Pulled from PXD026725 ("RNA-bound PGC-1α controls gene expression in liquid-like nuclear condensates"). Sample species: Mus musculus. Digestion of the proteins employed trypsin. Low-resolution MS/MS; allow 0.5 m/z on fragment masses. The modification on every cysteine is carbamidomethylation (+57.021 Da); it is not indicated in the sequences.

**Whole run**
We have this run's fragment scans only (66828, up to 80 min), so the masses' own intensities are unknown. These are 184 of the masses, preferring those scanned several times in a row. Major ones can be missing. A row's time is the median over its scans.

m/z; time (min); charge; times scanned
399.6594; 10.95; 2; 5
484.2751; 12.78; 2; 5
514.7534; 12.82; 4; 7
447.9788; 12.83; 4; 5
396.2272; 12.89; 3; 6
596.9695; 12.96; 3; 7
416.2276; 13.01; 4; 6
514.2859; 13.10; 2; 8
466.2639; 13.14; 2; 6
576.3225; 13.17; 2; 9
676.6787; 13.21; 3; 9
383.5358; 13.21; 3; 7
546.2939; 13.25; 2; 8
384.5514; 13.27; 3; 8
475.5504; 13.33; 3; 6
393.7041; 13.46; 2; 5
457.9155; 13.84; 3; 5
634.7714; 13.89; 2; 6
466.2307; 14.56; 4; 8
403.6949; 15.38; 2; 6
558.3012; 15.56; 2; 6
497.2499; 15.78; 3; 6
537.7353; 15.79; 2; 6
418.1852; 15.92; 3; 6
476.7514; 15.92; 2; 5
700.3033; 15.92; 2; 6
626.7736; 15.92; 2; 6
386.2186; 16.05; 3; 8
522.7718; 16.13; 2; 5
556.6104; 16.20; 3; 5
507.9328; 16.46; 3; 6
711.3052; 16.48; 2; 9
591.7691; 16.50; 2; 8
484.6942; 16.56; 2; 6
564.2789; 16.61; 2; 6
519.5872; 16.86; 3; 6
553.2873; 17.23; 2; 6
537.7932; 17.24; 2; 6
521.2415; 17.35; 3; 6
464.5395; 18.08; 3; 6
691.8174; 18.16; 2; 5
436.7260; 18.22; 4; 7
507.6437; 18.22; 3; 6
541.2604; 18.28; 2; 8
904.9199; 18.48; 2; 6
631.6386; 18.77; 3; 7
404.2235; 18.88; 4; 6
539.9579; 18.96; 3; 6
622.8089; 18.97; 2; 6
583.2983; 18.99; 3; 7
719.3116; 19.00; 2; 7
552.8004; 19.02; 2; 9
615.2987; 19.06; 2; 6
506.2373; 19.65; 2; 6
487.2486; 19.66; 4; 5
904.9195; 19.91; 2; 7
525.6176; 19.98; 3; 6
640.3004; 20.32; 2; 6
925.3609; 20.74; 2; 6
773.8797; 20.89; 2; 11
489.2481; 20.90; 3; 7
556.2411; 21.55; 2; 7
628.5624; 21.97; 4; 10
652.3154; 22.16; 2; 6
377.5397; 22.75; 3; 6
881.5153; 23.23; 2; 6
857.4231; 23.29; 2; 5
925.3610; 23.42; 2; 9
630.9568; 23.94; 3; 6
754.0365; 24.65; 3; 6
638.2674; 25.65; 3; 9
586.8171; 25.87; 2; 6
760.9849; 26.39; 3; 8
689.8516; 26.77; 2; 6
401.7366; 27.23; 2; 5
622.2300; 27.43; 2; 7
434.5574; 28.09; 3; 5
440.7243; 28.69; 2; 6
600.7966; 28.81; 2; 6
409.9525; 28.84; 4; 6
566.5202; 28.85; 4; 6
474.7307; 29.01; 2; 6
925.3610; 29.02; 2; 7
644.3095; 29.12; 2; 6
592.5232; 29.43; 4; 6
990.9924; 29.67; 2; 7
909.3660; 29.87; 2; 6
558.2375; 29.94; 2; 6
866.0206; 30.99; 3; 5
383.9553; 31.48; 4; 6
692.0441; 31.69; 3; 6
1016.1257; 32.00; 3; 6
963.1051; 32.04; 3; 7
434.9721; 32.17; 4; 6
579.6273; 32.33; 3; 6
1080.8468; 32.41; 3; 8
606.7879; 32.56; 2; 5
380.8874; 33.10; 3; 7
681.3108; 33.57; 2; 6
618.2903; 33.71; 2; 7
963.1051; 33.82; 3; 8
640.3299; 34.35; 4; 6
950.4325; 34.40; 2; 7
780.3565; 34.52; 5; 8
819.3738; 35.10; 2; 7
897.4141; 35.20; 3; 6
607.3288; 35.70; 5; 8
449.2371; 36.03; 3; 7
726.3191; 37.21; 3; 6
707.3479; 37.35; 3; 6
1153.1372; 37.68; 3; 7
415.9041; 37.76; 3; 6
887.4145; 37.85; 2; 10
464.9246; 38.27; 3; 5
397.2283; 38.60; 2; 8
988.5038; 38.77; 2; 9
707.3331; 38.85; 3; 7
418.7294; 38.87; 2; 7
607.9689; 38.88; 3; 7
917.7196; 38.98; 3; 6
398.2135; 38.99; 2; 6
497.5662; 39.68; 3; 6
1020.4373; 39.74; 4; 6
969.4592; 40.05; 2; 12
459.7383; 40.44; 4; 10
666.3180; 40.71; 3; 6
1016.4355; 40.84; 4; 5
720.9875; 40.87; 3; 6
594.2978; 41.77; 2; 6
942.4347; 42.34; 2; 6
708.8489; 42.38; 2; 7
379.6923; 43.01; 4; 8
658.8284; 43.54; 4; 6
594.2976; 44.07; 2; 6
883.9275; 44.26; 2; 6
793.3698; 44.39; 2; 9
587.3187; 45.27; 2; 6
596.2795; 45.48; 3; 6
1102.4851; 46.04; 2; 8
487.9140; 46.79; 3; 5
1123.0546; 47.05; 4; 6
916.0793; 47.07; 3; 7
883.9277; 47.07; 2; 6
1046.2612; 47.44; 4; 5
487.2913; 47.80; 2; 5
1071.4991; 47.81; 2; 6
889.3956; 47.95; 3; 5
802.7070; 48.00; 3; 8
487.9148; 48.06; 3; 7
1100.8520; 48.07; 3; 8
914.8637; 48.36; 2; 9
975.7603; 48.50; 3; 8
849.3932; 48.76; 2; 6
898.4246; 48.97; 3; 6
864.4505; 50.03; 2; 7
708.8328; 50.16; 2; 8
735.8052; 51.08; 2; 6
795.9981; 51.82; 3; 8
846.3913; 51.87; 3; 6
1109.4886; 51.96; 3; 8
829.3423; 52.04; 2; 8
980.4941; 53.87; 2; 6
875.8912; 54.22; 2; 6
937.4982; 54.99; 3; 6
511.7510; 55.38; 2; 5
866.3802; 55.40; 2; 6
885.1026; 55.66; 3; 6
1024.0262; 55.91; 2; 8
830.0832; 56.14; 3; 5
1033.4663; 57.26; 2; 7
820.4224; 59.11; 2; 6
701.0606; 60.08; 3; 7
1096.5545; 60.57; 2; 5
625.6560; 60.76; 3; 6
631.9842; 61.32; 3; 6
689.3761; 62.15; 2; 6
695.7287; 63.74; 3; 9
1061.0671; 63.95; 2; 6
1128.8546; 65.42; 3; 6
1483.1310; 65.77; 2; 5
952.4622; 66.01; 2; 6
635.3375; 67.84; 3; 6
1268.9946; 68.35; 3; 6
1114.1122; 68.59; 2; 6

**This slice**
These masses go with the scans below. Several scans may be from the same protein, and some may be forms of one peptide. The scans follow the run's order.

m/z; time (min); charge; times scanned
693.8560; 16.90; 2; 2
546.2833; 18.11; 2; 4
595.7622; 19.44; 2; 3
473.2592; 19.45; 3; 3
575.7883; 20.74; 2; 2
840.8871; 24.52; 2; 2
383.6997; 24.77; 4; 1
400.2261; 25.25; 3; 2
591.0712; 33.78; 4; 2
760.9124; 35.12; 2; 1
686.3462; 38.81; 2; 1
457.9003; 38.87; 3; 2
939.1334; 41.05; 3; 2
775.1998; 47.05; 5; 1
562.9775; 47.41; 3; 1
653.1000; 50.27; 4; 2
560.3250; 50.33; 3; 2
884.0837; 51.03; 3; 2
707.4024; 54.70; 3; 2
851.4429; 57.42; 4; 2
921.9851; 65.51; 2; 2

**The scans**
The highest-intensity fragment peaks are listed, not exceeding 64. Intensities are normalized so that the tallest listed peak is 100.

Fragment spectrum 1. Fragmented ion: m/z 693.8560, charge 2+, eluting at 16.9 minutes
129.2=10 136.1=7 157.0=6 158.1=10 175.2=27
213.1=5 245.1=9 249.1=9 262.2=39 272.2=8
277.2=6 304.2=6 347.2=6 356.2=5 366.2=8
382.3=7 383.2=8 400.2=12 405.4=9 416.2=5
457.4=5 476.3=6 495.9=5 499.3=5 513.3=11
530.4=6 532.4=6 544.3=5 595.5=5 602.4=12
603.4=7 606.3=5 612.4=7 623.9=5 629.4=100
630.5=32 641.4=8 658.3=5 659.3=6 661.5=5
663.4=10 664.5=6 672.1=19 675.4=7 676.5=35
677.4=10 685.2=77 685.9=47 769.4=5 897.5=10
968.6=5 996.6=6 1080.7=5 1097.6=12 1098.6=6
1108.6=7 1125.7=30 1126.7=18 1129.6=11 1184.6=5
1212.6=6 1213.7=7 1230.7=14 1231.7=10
Marked peaks:
685.2	parent-H2O^2
262.2	y(2)
1125.7	b(10)
175.2	y(1)
1126.7	b(10) 13C
1230.7	y(11)
1097.6	a(10)
513.3	b(5)
1129.6	y(10)
129.2	a(1)
1231.7	y(11) 13C
897.5	b(8)
158.1	y(1)-NH3
245.1	y(2)-NH3
641.4	b(6)
1108.6	b(10)-NH3
996.6	b(9)
769.4	b(7)
968.6	a(9)
1184.6	a(11)
Peptide call: RTGPTQQQVESR
Confidence: 99%

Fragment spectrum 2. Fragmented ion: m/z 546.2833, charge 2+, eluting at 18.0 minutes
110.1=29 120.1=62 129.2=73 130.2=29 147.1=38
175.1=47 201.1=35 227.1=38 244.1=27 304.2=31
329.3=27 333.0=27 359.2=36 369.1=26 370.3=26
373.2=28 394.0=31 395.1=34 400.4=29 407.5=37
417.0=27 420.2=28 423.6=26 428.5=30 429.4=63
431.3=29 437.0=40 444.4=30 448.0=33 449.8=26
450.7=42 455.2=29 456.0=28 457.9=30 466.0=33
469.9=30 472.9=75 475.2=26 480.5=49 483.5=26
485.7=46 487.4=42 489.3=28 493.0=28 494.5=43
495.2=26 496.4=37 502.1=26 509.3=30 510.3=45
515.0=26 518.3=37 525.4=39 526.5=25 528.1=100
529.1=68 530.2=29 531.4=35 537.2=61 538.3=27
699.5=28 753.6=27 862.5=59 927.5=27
Marked peaks:
472.9	y(9)^2
429.4	y(8)^2
537.2	parent-H2O^2
175.1	y(1)
525.4	y(4)
304.2	b(3)-H2O
428.5	y(3)
699.5	y(6)
927.5	y(9)-NH3
Peptide call: FSSASSPRPR
Confidence: 99%

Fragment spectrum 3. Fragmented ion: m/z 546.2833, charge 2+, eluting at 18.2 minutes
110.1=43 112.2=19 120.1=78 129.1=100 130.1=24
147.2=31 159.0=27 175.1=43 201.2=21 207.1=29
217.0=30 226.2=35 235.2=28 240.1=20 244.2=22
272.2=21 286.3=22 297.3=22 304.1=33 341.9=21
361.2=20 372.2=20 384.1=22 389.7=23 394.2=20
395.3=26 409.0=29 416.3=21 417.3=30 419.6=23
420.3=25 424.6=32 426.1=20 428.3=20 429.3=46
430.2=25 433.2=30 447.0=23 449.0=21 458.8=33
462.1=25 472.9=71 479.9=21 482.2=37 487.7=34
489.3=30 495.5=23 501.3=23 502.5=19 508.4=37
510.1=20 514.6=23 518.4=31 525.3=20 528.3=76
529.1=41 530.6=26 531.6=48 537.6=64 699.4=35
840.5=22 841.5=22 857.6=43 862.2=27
The same precursor as scan 2 and at about the same time. Recurring here: that scan's y(1), y(3), y(4), y(6), y(8)^2 and y(9)^2.
Marked peaks:
472.9	y(9)^2
537.6	parent-H2O^2
429.3	y(8)^2
175.1	y(1)
857.6	y(8)
699.4	y(6)
304.1	b(3)-H2O
207.1	a(2)
235.2	b(2)
462.1	b(5)-H2O
272.2	y(2)
525.3	y(4)
428.3	y(3)
Peptide call: FSSASSPRPR
Confidence: 99%

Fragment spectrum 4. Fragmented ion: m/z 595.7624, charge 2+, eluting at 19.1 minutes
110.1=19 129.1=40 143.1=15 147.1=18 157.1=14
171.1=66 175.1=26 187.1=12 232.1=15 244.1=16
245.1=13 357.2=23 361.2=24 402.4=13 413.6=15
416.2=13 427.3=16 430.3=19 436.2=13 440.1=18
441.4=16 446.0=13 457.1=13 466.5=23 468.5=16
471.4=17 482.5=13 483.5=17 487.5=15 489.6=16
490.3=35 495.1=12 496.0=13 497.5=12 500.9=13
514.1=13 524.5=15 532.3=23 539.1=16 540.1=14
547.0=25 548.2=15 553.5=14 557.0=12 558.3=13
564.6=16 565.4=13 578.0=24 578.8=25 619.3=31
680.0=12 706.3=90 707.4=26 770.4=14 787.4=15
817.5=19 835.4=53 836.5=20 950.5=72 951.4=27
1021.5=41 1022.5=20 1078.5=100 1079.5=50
Marked peaks:
706.3	b(7)
129.1	y(1)-H2O
619.3	b(6)
707.4	b(7) 13C
532.3	b(5)
817.5	y(9)
147.1	y(1)
244.1	y(2)
Peptide call: EEDSASSGPSPK
Confidence: 75%

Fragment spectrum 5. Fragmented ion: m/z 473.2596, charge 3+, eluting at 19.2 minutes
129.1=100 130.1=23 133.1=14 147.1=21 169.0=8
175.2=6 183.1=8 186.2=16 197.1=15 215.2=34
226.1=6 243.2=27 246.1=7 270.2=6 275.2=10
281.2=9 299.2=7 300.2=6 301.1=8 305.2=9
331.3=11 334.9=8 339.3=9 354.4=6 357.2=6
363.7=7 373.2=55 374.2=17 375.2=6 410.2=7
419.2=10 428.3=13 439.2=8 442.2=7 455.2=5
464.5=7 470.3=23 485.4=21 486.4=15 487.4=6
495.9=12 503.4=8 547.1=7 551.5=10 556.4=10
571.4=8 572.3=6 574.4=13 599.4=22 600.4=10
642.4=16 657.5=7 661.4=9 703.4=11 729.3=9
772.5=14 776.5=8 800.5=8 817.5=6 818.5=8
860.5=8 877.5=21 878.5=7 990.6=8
Marked peaks:
129.1	y(1)-H2O
147.1	y(1)
877.5	y(8)
642.4	b(6)
186.2	b(2)
428.3	b(4)
495.9	y(9)^2
331.3	y(6)^2
419.2	y(4)
551.5	y(10)-H2O^2
281.2	b(3)-H2O
305.2	y(3)
661.4	y(6)
990.6	y(9)
776.5	y(7)
169.0	b(2)-NH3
439.2	y(8)^2
878.5	y(8) 13C
410.2	b(4)-H2O
299.2	b(3)
Peptide call: GKLEITDNKNSAK
Confidence: 99%

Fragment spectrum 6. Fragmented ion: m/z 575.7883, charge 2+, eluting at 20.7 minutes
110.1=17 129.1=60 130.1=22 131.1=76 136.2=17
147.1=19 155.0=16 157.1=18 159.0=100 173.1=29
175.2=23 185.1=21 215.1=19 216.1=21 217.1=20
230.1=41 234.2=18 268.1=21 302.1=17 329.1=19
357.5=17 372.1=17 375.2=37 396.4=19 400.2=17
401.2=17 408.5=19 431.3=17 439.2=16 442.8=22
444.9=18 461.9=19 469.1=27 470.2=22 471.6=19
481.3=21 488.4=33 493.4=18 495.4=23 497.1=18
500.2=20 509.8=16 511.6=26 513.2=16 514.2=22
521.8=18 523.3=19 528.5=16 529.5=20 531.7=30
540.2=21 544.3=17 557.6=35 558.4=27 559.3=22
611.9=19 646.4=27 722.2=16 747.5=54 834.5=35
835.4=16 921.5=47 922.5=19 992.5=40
Marked peaks:
159.0	b(2)
131.1	a(2)
747.5	y(9)
921.5	y(11)
230.1	b(3)
992.5	y(12)
375.2	y(5)
834.5	y(10)
488.4	y(6)
646.4	y(8)
922.5	y(11) 13C
835.4	y(10) 13C
Peptide call: SAASSTASLGGGKG
Confidence: 99%

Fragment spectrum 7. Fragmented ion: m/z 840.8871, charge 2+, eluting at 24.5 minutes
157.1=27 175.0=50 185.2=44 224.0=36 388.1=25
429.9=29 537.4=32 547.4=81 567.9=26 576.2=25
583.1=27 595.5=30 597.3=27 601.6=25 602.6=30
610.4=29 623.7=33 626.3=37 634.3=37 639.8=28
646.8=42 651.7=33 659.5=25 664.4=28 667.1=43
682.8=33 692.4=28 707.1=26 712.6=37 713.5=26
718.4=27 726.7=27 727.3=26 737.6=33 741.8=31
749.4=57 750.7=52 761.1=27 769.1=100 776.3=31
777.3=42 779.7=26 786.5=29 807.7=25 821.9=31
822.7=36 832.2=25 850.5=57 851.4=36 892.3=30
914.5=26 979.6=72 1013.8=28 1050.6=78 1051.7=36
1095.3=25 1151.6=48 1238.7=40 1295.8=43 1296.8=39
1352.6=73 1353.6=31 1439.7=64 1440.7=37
Marked peaks:
769.1	y(16)^2
547.4	y(5)
1050.6	y(10)
1352.6	y(14)
979.6	y(9)
1439.7	y(15)
850.5	y(8)
749.4	y(7)
1151.6	y(11)
1295.8	y(13)
1238.7	y(12)
1296.8	y(13) 13C
1440.7	y(15) 13C
851.4	y(8) 13C
1051.7	y(10) 13C
1353.6	y(14) 13C
157.1	y(1)-H2O
914.5	b(11)-H2O
832.2	parent-H2O^2
Peptide call: GSPSGGSTAETSDTASIR
Confidence: 99%

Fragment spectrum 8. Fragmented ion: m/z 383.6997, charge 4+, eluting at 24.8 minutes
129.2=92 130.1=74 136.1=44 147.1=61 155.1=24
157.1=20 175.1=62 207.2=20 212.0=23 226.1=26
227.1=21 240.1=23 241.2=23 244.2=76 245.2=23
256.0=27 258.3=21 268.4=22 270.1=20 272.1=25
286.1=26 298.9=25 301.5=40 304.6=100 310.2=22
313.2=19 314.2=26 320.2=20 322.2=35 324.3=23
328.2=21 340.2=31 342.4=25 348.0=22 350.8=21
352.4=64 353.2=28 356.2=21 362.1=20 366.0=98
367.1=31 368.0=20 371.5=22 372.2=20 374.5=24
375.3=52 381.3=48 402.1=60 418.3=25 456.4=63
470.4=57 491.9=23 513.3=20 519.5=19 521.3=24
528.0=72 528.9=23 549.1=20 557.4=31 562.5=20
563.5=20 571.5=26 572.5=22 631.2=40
Marked peaks:
366.0	y(6)^2
129.2	a(1) or y(1)-H2O
244.2	y(2)
528.0	b(9)^2
352.4	b(9)^3
147.1	y(1)
402.1	b(4) or b(7)^2
470.4	b(8)^2
571.5	b(10)^2
549.1	b(5)
Peptide call: RGSTFRPHDSFPK
Confidence: 99%

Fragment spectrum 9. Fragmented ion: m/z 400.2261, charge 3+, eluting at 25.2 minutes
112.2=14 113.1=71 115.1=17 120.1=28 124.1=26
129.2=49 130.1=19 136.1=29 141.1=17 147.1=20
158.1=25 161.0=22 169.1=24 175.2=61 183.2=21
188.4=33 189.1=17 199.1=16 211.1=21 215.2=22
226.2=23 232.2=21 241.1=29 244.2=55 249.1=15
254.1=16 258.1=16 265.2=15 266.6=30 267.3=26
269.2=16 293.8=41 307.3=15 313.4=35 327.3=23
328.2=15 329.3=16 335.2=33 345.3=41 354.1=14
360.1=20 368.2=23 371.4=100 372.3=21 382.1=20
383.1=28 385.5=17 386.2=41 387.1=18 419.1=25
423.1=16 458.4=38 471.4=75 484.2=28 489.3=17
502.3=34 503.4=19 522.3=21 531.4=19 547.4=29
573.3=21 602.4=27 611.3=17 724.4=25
Marked peaks:
371.4	b(6)^2
471.4	y(8)^2
175.2	y(1)
345.3	y(3)
458.4	y(4)
484.2	b(8)^2
327.3	a(3) or y(3)-H2O
232.2	y(2)
573.3	y(5)
423.1	y(7)^2
258.1	b(2)
Peptide call: TRPRDDILGR
Confidence: 99%

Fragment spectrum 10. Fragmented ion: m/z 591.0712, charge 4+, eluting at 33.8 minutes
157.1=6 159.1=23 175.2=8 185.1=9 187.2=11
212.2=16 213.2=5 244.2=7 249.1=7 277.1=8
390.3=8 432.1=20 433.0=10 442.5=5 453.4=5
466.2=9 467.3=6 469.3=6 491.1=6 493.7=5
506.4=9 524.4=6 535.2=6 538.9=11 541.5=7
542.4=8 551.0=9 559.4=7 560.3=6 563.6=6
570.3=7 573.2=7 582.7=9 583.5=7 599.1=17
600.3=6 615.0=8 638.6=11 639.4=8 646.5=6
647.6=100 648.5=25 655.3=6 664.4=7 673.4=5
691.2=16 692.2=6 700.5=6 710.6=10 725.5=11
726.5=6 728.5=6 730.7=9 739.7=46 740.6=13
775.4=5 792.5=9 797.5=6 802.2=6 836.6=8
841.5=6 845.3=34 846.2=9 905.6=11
Marked peaks:
647.6	y(12)^2
739.7	y(14)^2
845.3	y(16)^2
159.1	a(2)
432.1	y(12)^3
599.1	y(11)^2
691.2	y(13)^2
187.2	b(2)
725.5	b(17)-H2O^2
175.2	y(1)
244.2	b(3)
541.5	y(4)
797.5	y(6)
673.4	b(8)
Peptide call: SVGASTGIPNPSPGSSAPQKPLRR
Confidence: 99%

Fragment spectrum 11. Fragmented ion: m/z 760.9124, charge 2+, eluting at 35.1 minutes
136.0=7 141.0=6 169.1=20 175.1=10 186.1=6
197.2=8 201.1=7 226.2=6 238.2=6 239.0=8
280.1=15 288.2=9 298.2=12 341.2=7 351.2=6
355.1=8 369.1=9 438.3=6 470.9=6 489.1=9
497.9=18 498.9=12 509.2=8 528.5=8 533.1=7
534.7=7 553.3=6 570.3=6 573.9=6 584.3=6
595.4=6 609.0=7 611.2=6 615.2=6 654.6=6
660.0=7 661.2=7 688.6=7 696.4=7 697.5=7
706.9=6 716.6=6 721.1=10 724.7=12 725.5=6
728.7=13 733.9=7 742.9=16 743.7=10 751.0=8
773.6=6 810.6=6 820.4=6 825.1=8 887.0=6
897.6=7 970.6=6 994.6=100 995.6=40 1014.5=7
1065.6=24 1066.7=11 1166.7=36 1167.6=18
Marked peaks:
994.6	y(10)
995.6	y(10) 13C
1166.7	y(12)
1065.6	y(11)
1167.6	y(12) 13C
497.9	y(10)^2
1066.7	y(11) 13C
175.1	y(1)
355.1	b(4)
897.6	y(9)
438.3	b(5)-H2O
238.2	b(3)-H2O
141.0	b(2)-H2O
553.3	y(5)
Peptide call: ASPVTAPSSGLHAAVR
Confidence: 99%

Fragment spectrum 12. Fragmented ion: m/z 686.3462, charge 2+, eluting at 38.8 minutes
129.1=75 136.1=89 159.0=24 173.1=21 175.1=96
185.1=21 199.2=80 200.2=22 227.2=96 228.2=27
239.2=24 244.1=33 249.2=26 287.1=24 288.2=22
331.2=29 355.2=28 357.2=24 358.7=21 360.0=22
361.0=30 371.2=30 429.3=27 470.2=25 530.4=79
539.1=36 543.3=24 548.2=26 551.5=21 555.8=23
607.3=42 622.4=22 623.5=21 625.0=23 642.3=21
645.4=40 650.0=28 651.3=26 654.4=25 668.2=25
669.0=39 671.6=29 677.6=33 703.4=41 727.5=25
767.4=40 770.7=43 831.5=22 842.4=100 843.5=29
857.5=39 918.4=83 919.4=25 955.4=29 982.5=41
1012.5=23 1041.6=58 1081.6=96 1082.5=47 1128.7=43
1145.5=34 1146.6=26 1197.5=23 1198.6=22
Marked peaks:
842.4	b(8)
227.2	b(2)-NH3
175.1	y(1)
530.4	y(4)
1041.6	y(9)
1128.7	y(10)
645.4	y(5)
857.5	y(7)
677.6	parent-H2O^2
244.1	b(2)
955.4	b(9)
843.5	b(8) 13C
331.2	b(3)
429.3	y(7)^2
727.5	b(7)
287.1	y(2)-NH3
1197.5	b(11)
Peptide call: SRSPSPDDILER
Confidence: 99%

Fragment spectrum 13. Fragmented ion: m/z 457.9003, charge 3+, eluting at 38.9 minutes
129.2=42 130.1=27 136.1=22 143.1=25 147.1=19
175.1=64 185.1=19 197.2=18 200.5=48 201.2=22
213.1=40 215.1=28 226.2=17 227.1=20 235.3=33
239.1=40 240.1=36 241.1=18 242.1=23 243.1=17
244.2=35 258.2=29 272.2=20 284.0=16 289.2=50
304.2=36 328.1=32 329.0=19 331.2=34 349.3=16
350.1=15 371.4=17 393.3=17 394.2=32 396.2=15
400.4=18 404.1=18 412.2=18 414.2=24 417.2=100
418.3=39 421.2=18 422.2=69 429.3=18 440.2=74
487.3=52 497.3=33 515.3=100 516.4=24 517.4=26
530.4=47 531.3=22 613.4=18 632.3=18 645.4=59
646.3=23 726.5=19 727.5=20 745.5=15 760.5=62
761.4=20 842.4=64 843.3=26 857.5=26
Same neutral mass as scan 12, at another charge and at about the same time. Recurring here: scan 12's b(2), b(3), b(7), b(8), y(1), y(4), y(5) and y(7).
Marked peaks:
515.3	b(5)
417.2	y(3)
842.4	b(8)
175.1	y(1)
760.5	y(6)
645.4	y(5)
530.4	y(4)
418.3	y(3) 13C
304.2	y(2)
244.2	b(2)
331.2	b(3)
497.3	b(5)-H2O
258.2	b(5)^2
857.5	y(7)
843.3	b(8) 13C
516.4	b(5) 13C
646.3	y(5) 13C
531.3	y(4) 13C
761.4	y(6) 13C
727.5	b(7)
429.3	y(7)^2 or y(11)^3
226.2	b(2)-H2O
Peptide call: SRSPSPDDILER
Confidence: 99%

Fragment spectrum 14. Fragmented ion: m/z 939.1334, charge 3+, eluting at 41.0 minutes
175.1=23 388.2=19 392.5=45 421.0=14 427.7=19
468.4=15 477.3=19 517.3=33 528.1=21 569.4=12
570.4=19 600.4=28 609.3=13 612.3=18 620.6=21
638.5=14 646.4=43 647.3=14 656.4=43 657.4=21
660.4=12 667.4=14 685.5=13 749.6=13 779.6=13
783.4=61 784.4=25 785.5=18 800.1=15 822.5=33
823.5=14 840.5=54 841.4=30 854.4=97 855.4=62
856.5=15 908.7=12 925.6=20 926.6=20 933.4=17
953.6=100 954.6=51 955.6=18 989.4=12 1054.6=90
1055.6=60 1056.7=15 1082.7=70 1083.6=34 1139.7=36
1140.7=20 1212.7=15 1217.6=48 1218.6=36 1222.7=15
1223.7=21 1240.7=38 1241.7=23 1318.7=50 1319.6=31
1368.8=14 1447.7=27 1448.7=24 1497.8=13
Marked peaks:
953.6	y(8) or b(9)
854.4	y(7)
1054.6	y(9)
1082.7	b(10)
855.4	y(7) 13C
783.4	y(6)
1055.6	y(9) 13C
840.5	b(8)
1318.7	y(11)
1217.6	y(10)
392.5	y(6)^2
646.4	y(5)
656.4	b(6)
1240.7	b(12)
1218.6	y(10) 13C
1139.7	b(11)
1083.6	b(10) 13C
822.5	b(8)-H2O
517.3	y(4)
1319.6	y(11) 13C
841.4	b(8) 13C
1447.7	y(12)
784.4	y(6) 13C
1448.7	y(12) 13C
1241.7	b(12) 13C
175.1	y(1)
657.4	b(6) 13C
528.1	y(9)^2
1223.7	b(12)-NH3
1140.7	b(11) 13C
925.6	a(9)
388.2	y(3)
427.7	y(7)^2
570.4	b(11)^2
933.4	parent-H2O^3
468.4	b(4)
800.1	b(15)^2
1222.7	b(12)-H2O
647.3	y(5) 13C
421.0	b(8)^2
638.5	b(6)-H2O
1368.8	b(13)
609.3	y(10)^2
1497.8	b(14)
779.6	y(13)-H2O^2
749.6	b(14)^2
569.4	b(5)
Peptide call: RPLTTSPSLEGTQETYTVAHEENVR
Confidence: 99%

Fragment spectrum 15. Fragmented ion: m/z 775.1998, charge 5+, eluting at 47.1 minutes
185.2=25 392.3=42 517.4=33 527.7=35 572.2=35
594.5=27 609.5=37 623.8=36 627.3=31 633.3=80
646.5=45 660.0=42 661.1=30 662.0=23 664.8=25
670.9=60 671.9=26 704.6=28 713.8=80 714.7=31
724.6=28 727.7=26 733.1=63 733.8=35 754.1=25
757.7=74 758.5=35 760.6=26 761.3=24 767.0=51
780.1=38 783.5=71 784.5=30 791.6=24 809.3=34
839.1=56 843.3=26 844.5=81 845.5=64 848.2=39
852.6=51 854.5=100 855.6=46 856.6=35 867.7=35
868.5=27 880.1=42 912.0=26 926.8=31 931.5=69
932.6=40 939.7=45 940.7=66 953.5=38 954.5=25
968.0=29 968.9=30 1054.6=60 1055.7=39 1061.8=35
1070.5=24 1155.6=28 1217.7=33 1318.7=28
Compared with scan 14, the neutral mass is about 1056.58 Da heavier. Recurring here: scan 14's y(5), y(6), y(6)^2, y(7), y(9), y(10), y(10)^2 and y(11).
Marked peaks:
854.5	y(7)
844.5	b(7)
633.3	b(17)^3
713.8	b(19)^3
783.5	y(6)
733.1	b(20)^3
1054.6	y(9)
670.9	b(18)^3
839.1	y(14)^2
855.6	y(7) 13C
646.5	y(5)
392.3	y(6)^2
1055.7	y(9) 13C
953.5	y(8)
609.5	y(10)^2
867.7	y(15)^2
809.3	b(22)^3
517.4	y(4)
1217.7	y(10)
784.5	y(6) 13C
724.6	y(12)^2
1318.7	y(11)
185.2	a(2)
954.5	y(8) 13C
1070.5	b(19)^2 or b(29)-H2O^3
Peptide call: LVFNRVN(+0.98)GRRPLTTSPSLEGTQETYTVAHEENVR
Confidence: 70%
Lower-ranked matches: LVFN(+0.98)RVNGRRPLTTSPSLEGTQETYTVAHEENVR (5%); LVFNRVNGRRPLTTSPSLEGTQ(+0.98)ETYTVAHEENVR (5%)
Same sequence; the site is what is uncertain.

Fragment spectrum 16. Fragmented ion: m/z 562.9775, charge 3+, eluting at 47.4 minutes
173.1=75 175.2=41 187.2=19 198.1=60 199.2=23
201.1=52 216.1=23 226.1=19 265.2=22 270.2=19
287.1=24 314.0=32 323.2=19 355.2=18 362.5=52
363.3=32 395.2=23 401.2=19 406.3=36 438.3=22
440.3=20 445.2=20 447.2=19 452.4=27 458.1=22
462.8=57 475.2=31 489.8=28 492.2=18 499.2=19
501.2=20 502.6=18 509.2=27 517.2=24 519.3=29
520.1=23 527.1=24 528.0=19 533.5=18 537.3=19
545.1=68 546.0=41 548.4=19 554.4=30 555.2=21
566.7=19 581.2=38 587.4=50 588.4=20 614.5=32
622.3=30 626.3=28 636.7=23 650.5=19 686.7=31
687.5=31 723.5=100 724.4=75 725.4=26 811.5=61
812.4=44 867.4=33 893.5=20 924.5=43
Marked peaks:
723.5	y(6)
201.1	y(3)^2
175.2	y(1)
581.2	y(11)^2
686.7	y(13)^2
626.3	y(5)
509.2	b(6)-H2O or y(15)-H2O^3
287.1	y(2)-NH3 or a(4)
527.1	b(6)
216.1	b(3)
265.2	y(4)^2
893.5	y(8)
401.2	y(3)
447.2	y(8)^2
Peptide call: GSAVPDGPLGLPPKPER
Confidence: 99%

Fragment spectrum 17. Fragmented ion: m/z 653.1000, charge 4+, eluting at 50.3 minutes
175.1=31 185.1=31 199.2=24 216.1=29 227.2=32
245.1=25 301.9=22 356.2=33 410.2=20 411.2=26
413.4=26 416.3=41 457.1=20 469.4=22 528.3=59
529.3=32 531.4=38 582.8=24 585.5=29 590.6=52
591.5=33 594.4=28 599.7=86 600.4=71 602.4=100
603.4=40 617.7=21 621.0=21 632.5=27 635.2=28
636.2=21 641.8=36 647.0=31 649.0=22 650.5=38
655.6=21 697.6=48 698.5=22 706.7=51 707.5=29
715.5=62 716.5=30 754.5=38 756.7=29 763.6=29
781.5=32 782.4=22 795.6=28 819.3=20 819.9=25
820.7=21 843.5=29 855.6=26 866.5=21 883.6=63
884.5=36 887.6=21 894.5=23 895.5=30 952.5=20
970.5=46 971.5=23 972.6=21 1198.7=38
Marked peaks:
599.7	b(11)^2
590.6	y(5)
706.7	b(13)^2
697.6	b(13)-H2O^2
1198.7	y(10)
756.7	y(20)^3
763.6	y(13)^2
649.0	parent-H2O^4
866.5	b(8)-H2O
887.6	y(7)
Peptide call: (+42.01)-AQTVQNVTLSLTLPITCHICLGK
Confidence: 45%

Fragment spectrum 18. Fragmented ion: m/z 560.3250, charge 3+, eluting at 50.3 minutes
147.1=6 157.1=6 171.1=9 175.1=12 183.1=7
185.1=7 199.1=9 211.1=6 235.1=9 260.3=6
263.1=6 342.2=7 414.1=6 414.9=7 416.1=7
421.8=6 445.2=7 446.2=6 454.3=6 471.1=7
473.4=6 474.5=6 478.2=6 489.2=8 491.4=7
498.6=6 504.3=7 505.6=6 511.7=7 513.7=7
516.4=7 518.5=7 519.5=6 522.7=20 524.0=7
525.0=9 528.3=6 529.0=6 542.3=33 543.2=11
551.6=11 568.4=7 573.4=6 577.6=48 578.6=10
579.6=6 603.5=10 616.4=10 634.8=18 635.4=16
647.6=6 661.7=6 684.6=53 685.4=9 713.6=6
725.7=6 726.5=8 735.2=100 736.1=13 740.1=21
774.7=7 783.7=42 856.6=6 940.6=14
Marked peaks:
735.2	y(15)^2
684.6	y(14)^2
577.6	y(12)^2
783.7	y(16)^2
522.7	y(16)^3
634.8	y(13)^2
940.6	y(10)
175.1	y(1)
489.2	y(5)
183.1	a(2)
211.1	b(2)
Peptide call: IPTVDGRPGLALGTGVR
Confidence: 99%

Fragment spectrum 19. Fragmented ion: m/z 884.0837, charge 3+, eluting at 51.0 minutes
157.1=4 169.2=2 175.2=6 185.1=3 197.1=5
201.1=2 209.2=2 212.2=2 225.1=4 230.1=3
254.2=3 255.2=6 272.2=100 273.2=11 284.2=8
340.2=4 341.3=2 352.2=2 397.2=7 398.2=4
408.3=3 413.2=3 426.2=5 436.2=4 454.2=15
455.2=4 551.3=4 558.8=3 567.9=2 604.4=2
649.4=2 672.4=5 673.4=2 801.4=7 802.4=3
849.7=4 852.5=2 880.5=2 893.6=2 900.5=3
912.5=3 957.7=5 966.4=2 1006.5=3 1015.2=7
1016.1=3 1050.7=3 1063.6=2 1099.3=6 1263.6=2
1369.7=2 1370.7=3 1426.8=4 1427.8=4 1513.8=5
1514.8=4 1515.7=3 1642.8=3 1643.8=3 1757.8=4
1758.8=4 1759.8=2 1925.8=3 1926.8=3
Marked peaks:
272.2	y(2)
454.2	b(5)
801.4	y(7)
1015.2	y(18)^2
397.2	b(4)
175.2	y(1)
1099.3	y(20)^2
255.2	y(2)-NH3
957.7	y(17)^2
197.1	a(2)
426.2	a(5)
672.4	y(6)
225.1	b(2)
340.2	b(3)
436.2	b(5)-H2O
157.1	y(1)-H2O
849.7	y(15)^2
455.2	b(5) 13C
551.3	b(6)
900.5	y(8)
254.2	y(2)-H2O
802.4	y(7) 13C
1050.7	y(19)^2
1370.7	y(12)-NH3
1063.6	y(9)
1263.6	b(13)
673.4	y(6) 13C
604.4	b(7)-H2O
1369.7	y(12)-H2O
Peptide call: (-17.03)-QLDGGPADESGPRPVQYVESTPDPR
Confidence: 99%

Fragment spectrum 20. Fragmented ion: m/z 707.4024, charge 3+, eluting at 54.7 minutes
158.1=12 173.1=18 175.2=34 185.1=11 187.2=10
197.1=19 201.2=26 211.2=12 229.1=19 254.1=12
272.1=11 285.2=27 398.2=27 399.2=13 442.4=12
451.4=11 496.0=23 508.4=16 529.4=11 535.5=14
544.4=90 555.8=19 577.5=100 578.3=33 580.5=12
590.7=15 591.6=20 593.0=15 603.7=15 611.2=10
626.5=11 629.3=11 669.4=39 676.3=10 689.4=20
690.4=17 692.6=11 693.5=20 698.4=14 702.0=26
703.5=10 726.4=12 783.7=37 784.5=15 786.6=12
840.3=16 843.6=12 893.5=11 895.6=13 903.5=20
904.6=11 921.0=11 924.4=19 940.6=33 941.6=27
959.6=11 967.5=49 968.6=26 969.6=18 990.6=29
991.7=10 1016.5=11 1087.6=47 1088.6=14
Against scan 18, the neutral mass is about 441.23 Da heavier. Recurring here: that scan's y(1), y(10), y(12)^2 and y(16)^2. Moved by the same mass, divided by the ion's charge: that scan's y(16)^3 to 669.4 (y(20)^3 here).
Marked peaks:
577.5	y(12)^2
967.5	b(9) or y(19)^2
669.4	y(20)^3
783.7	y(16)^2
175.2	y(1)
940.6	y(10)
924.4	b(19)^2
840.3	y(17)^2
590.7	b(11)^2
895.6	b(18)^2
786.6	y(8)
843.6	y(9)
442.4	b(4)
158.1	y(1)-NH3
187.2	b(2)
Peptide call: DAVRIPTVDGRPGLALGTGVR
Confidence: 99%

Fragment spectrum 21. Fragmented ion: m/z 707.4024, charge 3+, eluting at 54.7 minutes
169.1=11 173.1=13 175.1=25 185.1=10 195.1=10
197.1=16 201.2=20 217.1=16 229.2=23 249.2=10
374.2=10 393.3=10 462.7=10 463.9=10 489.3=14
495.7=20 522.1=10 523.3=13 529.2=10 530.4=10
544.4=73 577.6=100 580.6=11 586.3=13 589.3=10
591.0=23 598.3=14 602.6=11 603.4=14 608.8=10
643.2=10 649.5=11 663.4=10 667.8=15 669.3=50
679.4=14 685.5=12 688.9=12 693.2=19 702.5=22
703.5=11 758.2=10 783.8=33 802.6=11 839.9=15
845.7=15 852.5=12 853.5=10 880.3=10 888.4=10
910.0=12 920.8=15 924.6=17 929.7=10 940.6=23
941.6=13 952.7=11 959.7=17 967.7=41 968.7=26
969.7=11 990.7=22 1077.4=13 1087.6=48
Same precursor as scan 20 and at about the same time. Shared peaks include scan 20's b(11)^2, y(1), y(10), y(12)^2, y(16)^2, y(17)^2 and y(20)^3.
Marked peaks:
577.6	y(12)^2
669.3	y(20)^3
967.7	y(19)^2 or b(9)
783.8	y(16)^2
175.1	y(1)
591.0	b(11)^2
940.6	y(10)
839.9	y(17)^2
489.3	y(5)
941.6	y(10) 13C
852.5	b(8)
169.1	b(2)-H2O
602.6	y(6)
Peptide call: DAVRIPTVDGRPGLALGTGVR
Confidence: 99%

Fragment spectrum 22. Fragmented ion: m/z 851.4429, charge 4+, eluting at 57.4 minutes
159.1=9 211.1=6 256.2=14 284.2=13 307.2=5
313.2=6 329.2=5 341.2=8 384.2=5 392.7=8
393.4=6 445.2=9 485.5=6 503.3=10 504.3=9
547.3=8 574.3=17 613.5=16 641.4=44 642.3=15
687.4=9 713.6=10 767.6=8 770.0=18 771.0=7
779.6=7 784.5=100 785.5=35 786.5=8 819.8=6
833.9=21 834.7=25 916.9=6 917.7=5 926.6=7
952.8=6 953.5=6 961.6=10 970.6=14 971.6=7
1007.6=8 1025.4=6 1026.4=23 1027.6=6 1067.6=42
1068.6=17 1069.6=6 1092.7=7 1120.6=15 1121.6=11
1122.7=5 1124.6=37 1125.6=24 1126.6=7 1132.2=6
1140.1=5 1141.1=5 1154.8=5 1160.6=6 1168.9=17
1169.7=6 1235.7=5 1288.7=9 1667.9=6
Marked peaks:
784.5	y(8)
641.4	b(5)
1067.6	y(10)
1124.6	y(11)
785.5	y(8) 13C
1125.6	y(11) 13C
833.9	b(15)^2
770.0	b(14)^2
1168.9	b(22)^2
1068.6	y(10) 13C
574.3	y(6)
613.5	a(5)
1120.6	b(10)
642.3	b(5) 13C
970.6	y(9)
1121.6	b(10) 13C
503.3	y(5)
961.6	b(18)^2
713.6	b(13)^2
1288.7	b(12)
445.2	b(3)
687.4	y(7)
159.1	immonium W
1007.6	b(9)
392.7	y(8)^2
1092.7	a(10)
971.6	y(9) 13C
953.5	y(9)-NH3
1235.7	y(12)-NH3
1140.1	b(21)^2
329.2	y(3)
Peptide call: CRQPVPPTALPAHLQPSAQTQGPWPLASSGPR
Confidence: 99%

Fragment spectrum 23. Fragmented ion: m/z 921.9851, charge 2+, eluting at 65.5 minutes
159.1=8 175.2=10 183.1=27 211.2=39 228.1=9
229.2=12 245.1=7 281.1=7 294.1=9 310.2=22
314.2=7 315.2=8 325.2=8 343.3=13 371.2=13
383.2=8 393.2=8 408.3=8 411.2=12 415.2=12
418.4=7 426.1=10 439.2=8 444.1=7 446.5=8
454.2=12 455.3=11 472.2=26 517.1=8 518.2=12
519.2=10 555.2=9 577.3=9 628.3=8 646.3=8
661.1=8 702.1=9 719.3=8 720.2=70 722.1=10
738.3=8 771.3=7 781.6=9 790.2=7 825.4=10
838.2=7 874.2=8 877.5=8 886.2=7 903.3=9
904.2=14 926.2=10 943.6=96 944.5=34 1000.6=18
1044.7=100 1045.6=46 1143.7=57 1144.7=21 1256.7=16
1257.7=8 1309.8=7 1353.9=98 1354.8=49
Marked peaks:
1044.7	y(9)
1353.9	y(12)
943.6	y(8)
1143.7	y(10)
1354.8	y(12) 13C
1045.6	y(9) 13C
944.5	y(8) 13C
472.2	b(5)-H2O
1144.7	y(10) 13C
1256.7	y(11)
371.2	b(4)-H2O
175.2	y(1)
228.1	b(2)-NH3
1257.7	y(11) 13C
628.3	y(5)-H2O
646.3	y(5)
314.2	b(3)-H2O
245.1	b(2)
Peptide call: EDSGTPLVTPSLLQMVR
Confidence: 99%

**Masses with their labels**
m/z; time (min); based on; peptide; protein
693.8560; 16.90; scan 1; RTGPTQQQVESR; Mcrip2
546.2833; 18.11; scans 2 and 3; FSSASSPRPR; Nhsl3
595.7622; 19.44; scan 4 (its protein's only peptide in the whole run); EEDSASSGPSPK (uncertain); Kif24, if the peptide is right (rests on one peptide)
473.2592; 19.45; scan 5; GKLEITDNKNSAK; Prp4k
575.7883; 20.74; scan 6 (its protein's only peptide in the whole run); SAASSTASLGGGKG; Filip1 (rests on one peptide)
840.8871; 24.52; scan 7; GSPSGGSTAETSDTASIR; Nhsl3
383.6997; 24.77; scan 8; RGSTFRPHDSFPK; Nhsl3
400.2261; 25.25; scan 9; TRPRDDILGR; Prp4k
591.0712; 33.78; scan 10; SVGASTGIPNPSPGSSAPQKPLRR; Nhsl3
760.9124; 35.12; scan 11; ASPVTAPSSGLHAAVR; Nhsl3
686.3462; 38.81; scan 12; SRSPSPDDILER; Prp4k
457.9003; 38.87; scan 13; SRSPSPDDILER; Prp4k
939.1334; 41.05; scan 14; RPLTTSPSLEGTQETYTVAHEENVR; Mcrip2
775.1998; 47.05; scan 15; LVFNRVN(+0.98)GRRPLTTSPSLEGTQETYTVAHEENVR (site uncertain); Mcrip2
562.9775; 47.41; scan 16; GSAVPDGPLGLPPKPER; Nhsl3
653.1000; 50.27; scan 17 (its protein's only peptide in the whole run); (+42.01)-AQTVQNVTLSLTLPITCHICLGK (only a guess); Obi1, if the peptide is right (rests on one peptide)
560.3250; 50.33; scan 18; IPTVDGRPGLALGTGVR; Nhsl3
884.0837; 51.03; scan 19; (-17.03)-QLDGGPADESGPRPVQYVESTPDPR; Mcrip2
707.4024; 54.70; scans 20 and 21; DAVRIPTVDGRPGLALGTGVR; Nhsl3
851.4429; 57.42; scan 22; CRQPVPPTALPAHLQPSAQTQGPWPLASSGPR; Mcrip2
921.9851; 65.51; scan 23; EDSGTPLVTPSLLQMVR; Nhsl3

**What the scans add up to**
- Scans 1, 14, 15, 19 and 22: 5 peptides of MAPK regulated corepressor interacting protein 2 (Mcrip2, Q9CQB2). These scans cover residues 16-27, 34-99 and 111-135 of its 160 residues.
- Scans 2, 3, 7, 8, 10, 11, 16, 18, 20, 21 and 23: 9 peptides of NHS-like protein 3 (Nhsl3, A2A7S8). These scans cover residues 134-146, 191-211, 335-344, 401-418, 450-466, 793-809, 812-835 and 841-856 of its 1013 residues.
- Scans 5, 9, 12 and 13: 3 peptides of Serine/threonine-protein kinase PRP4 homolog (Prp4k, Q61136). These scans cover residues 170-182, 414-423 and 576-587 of its 1007 residues.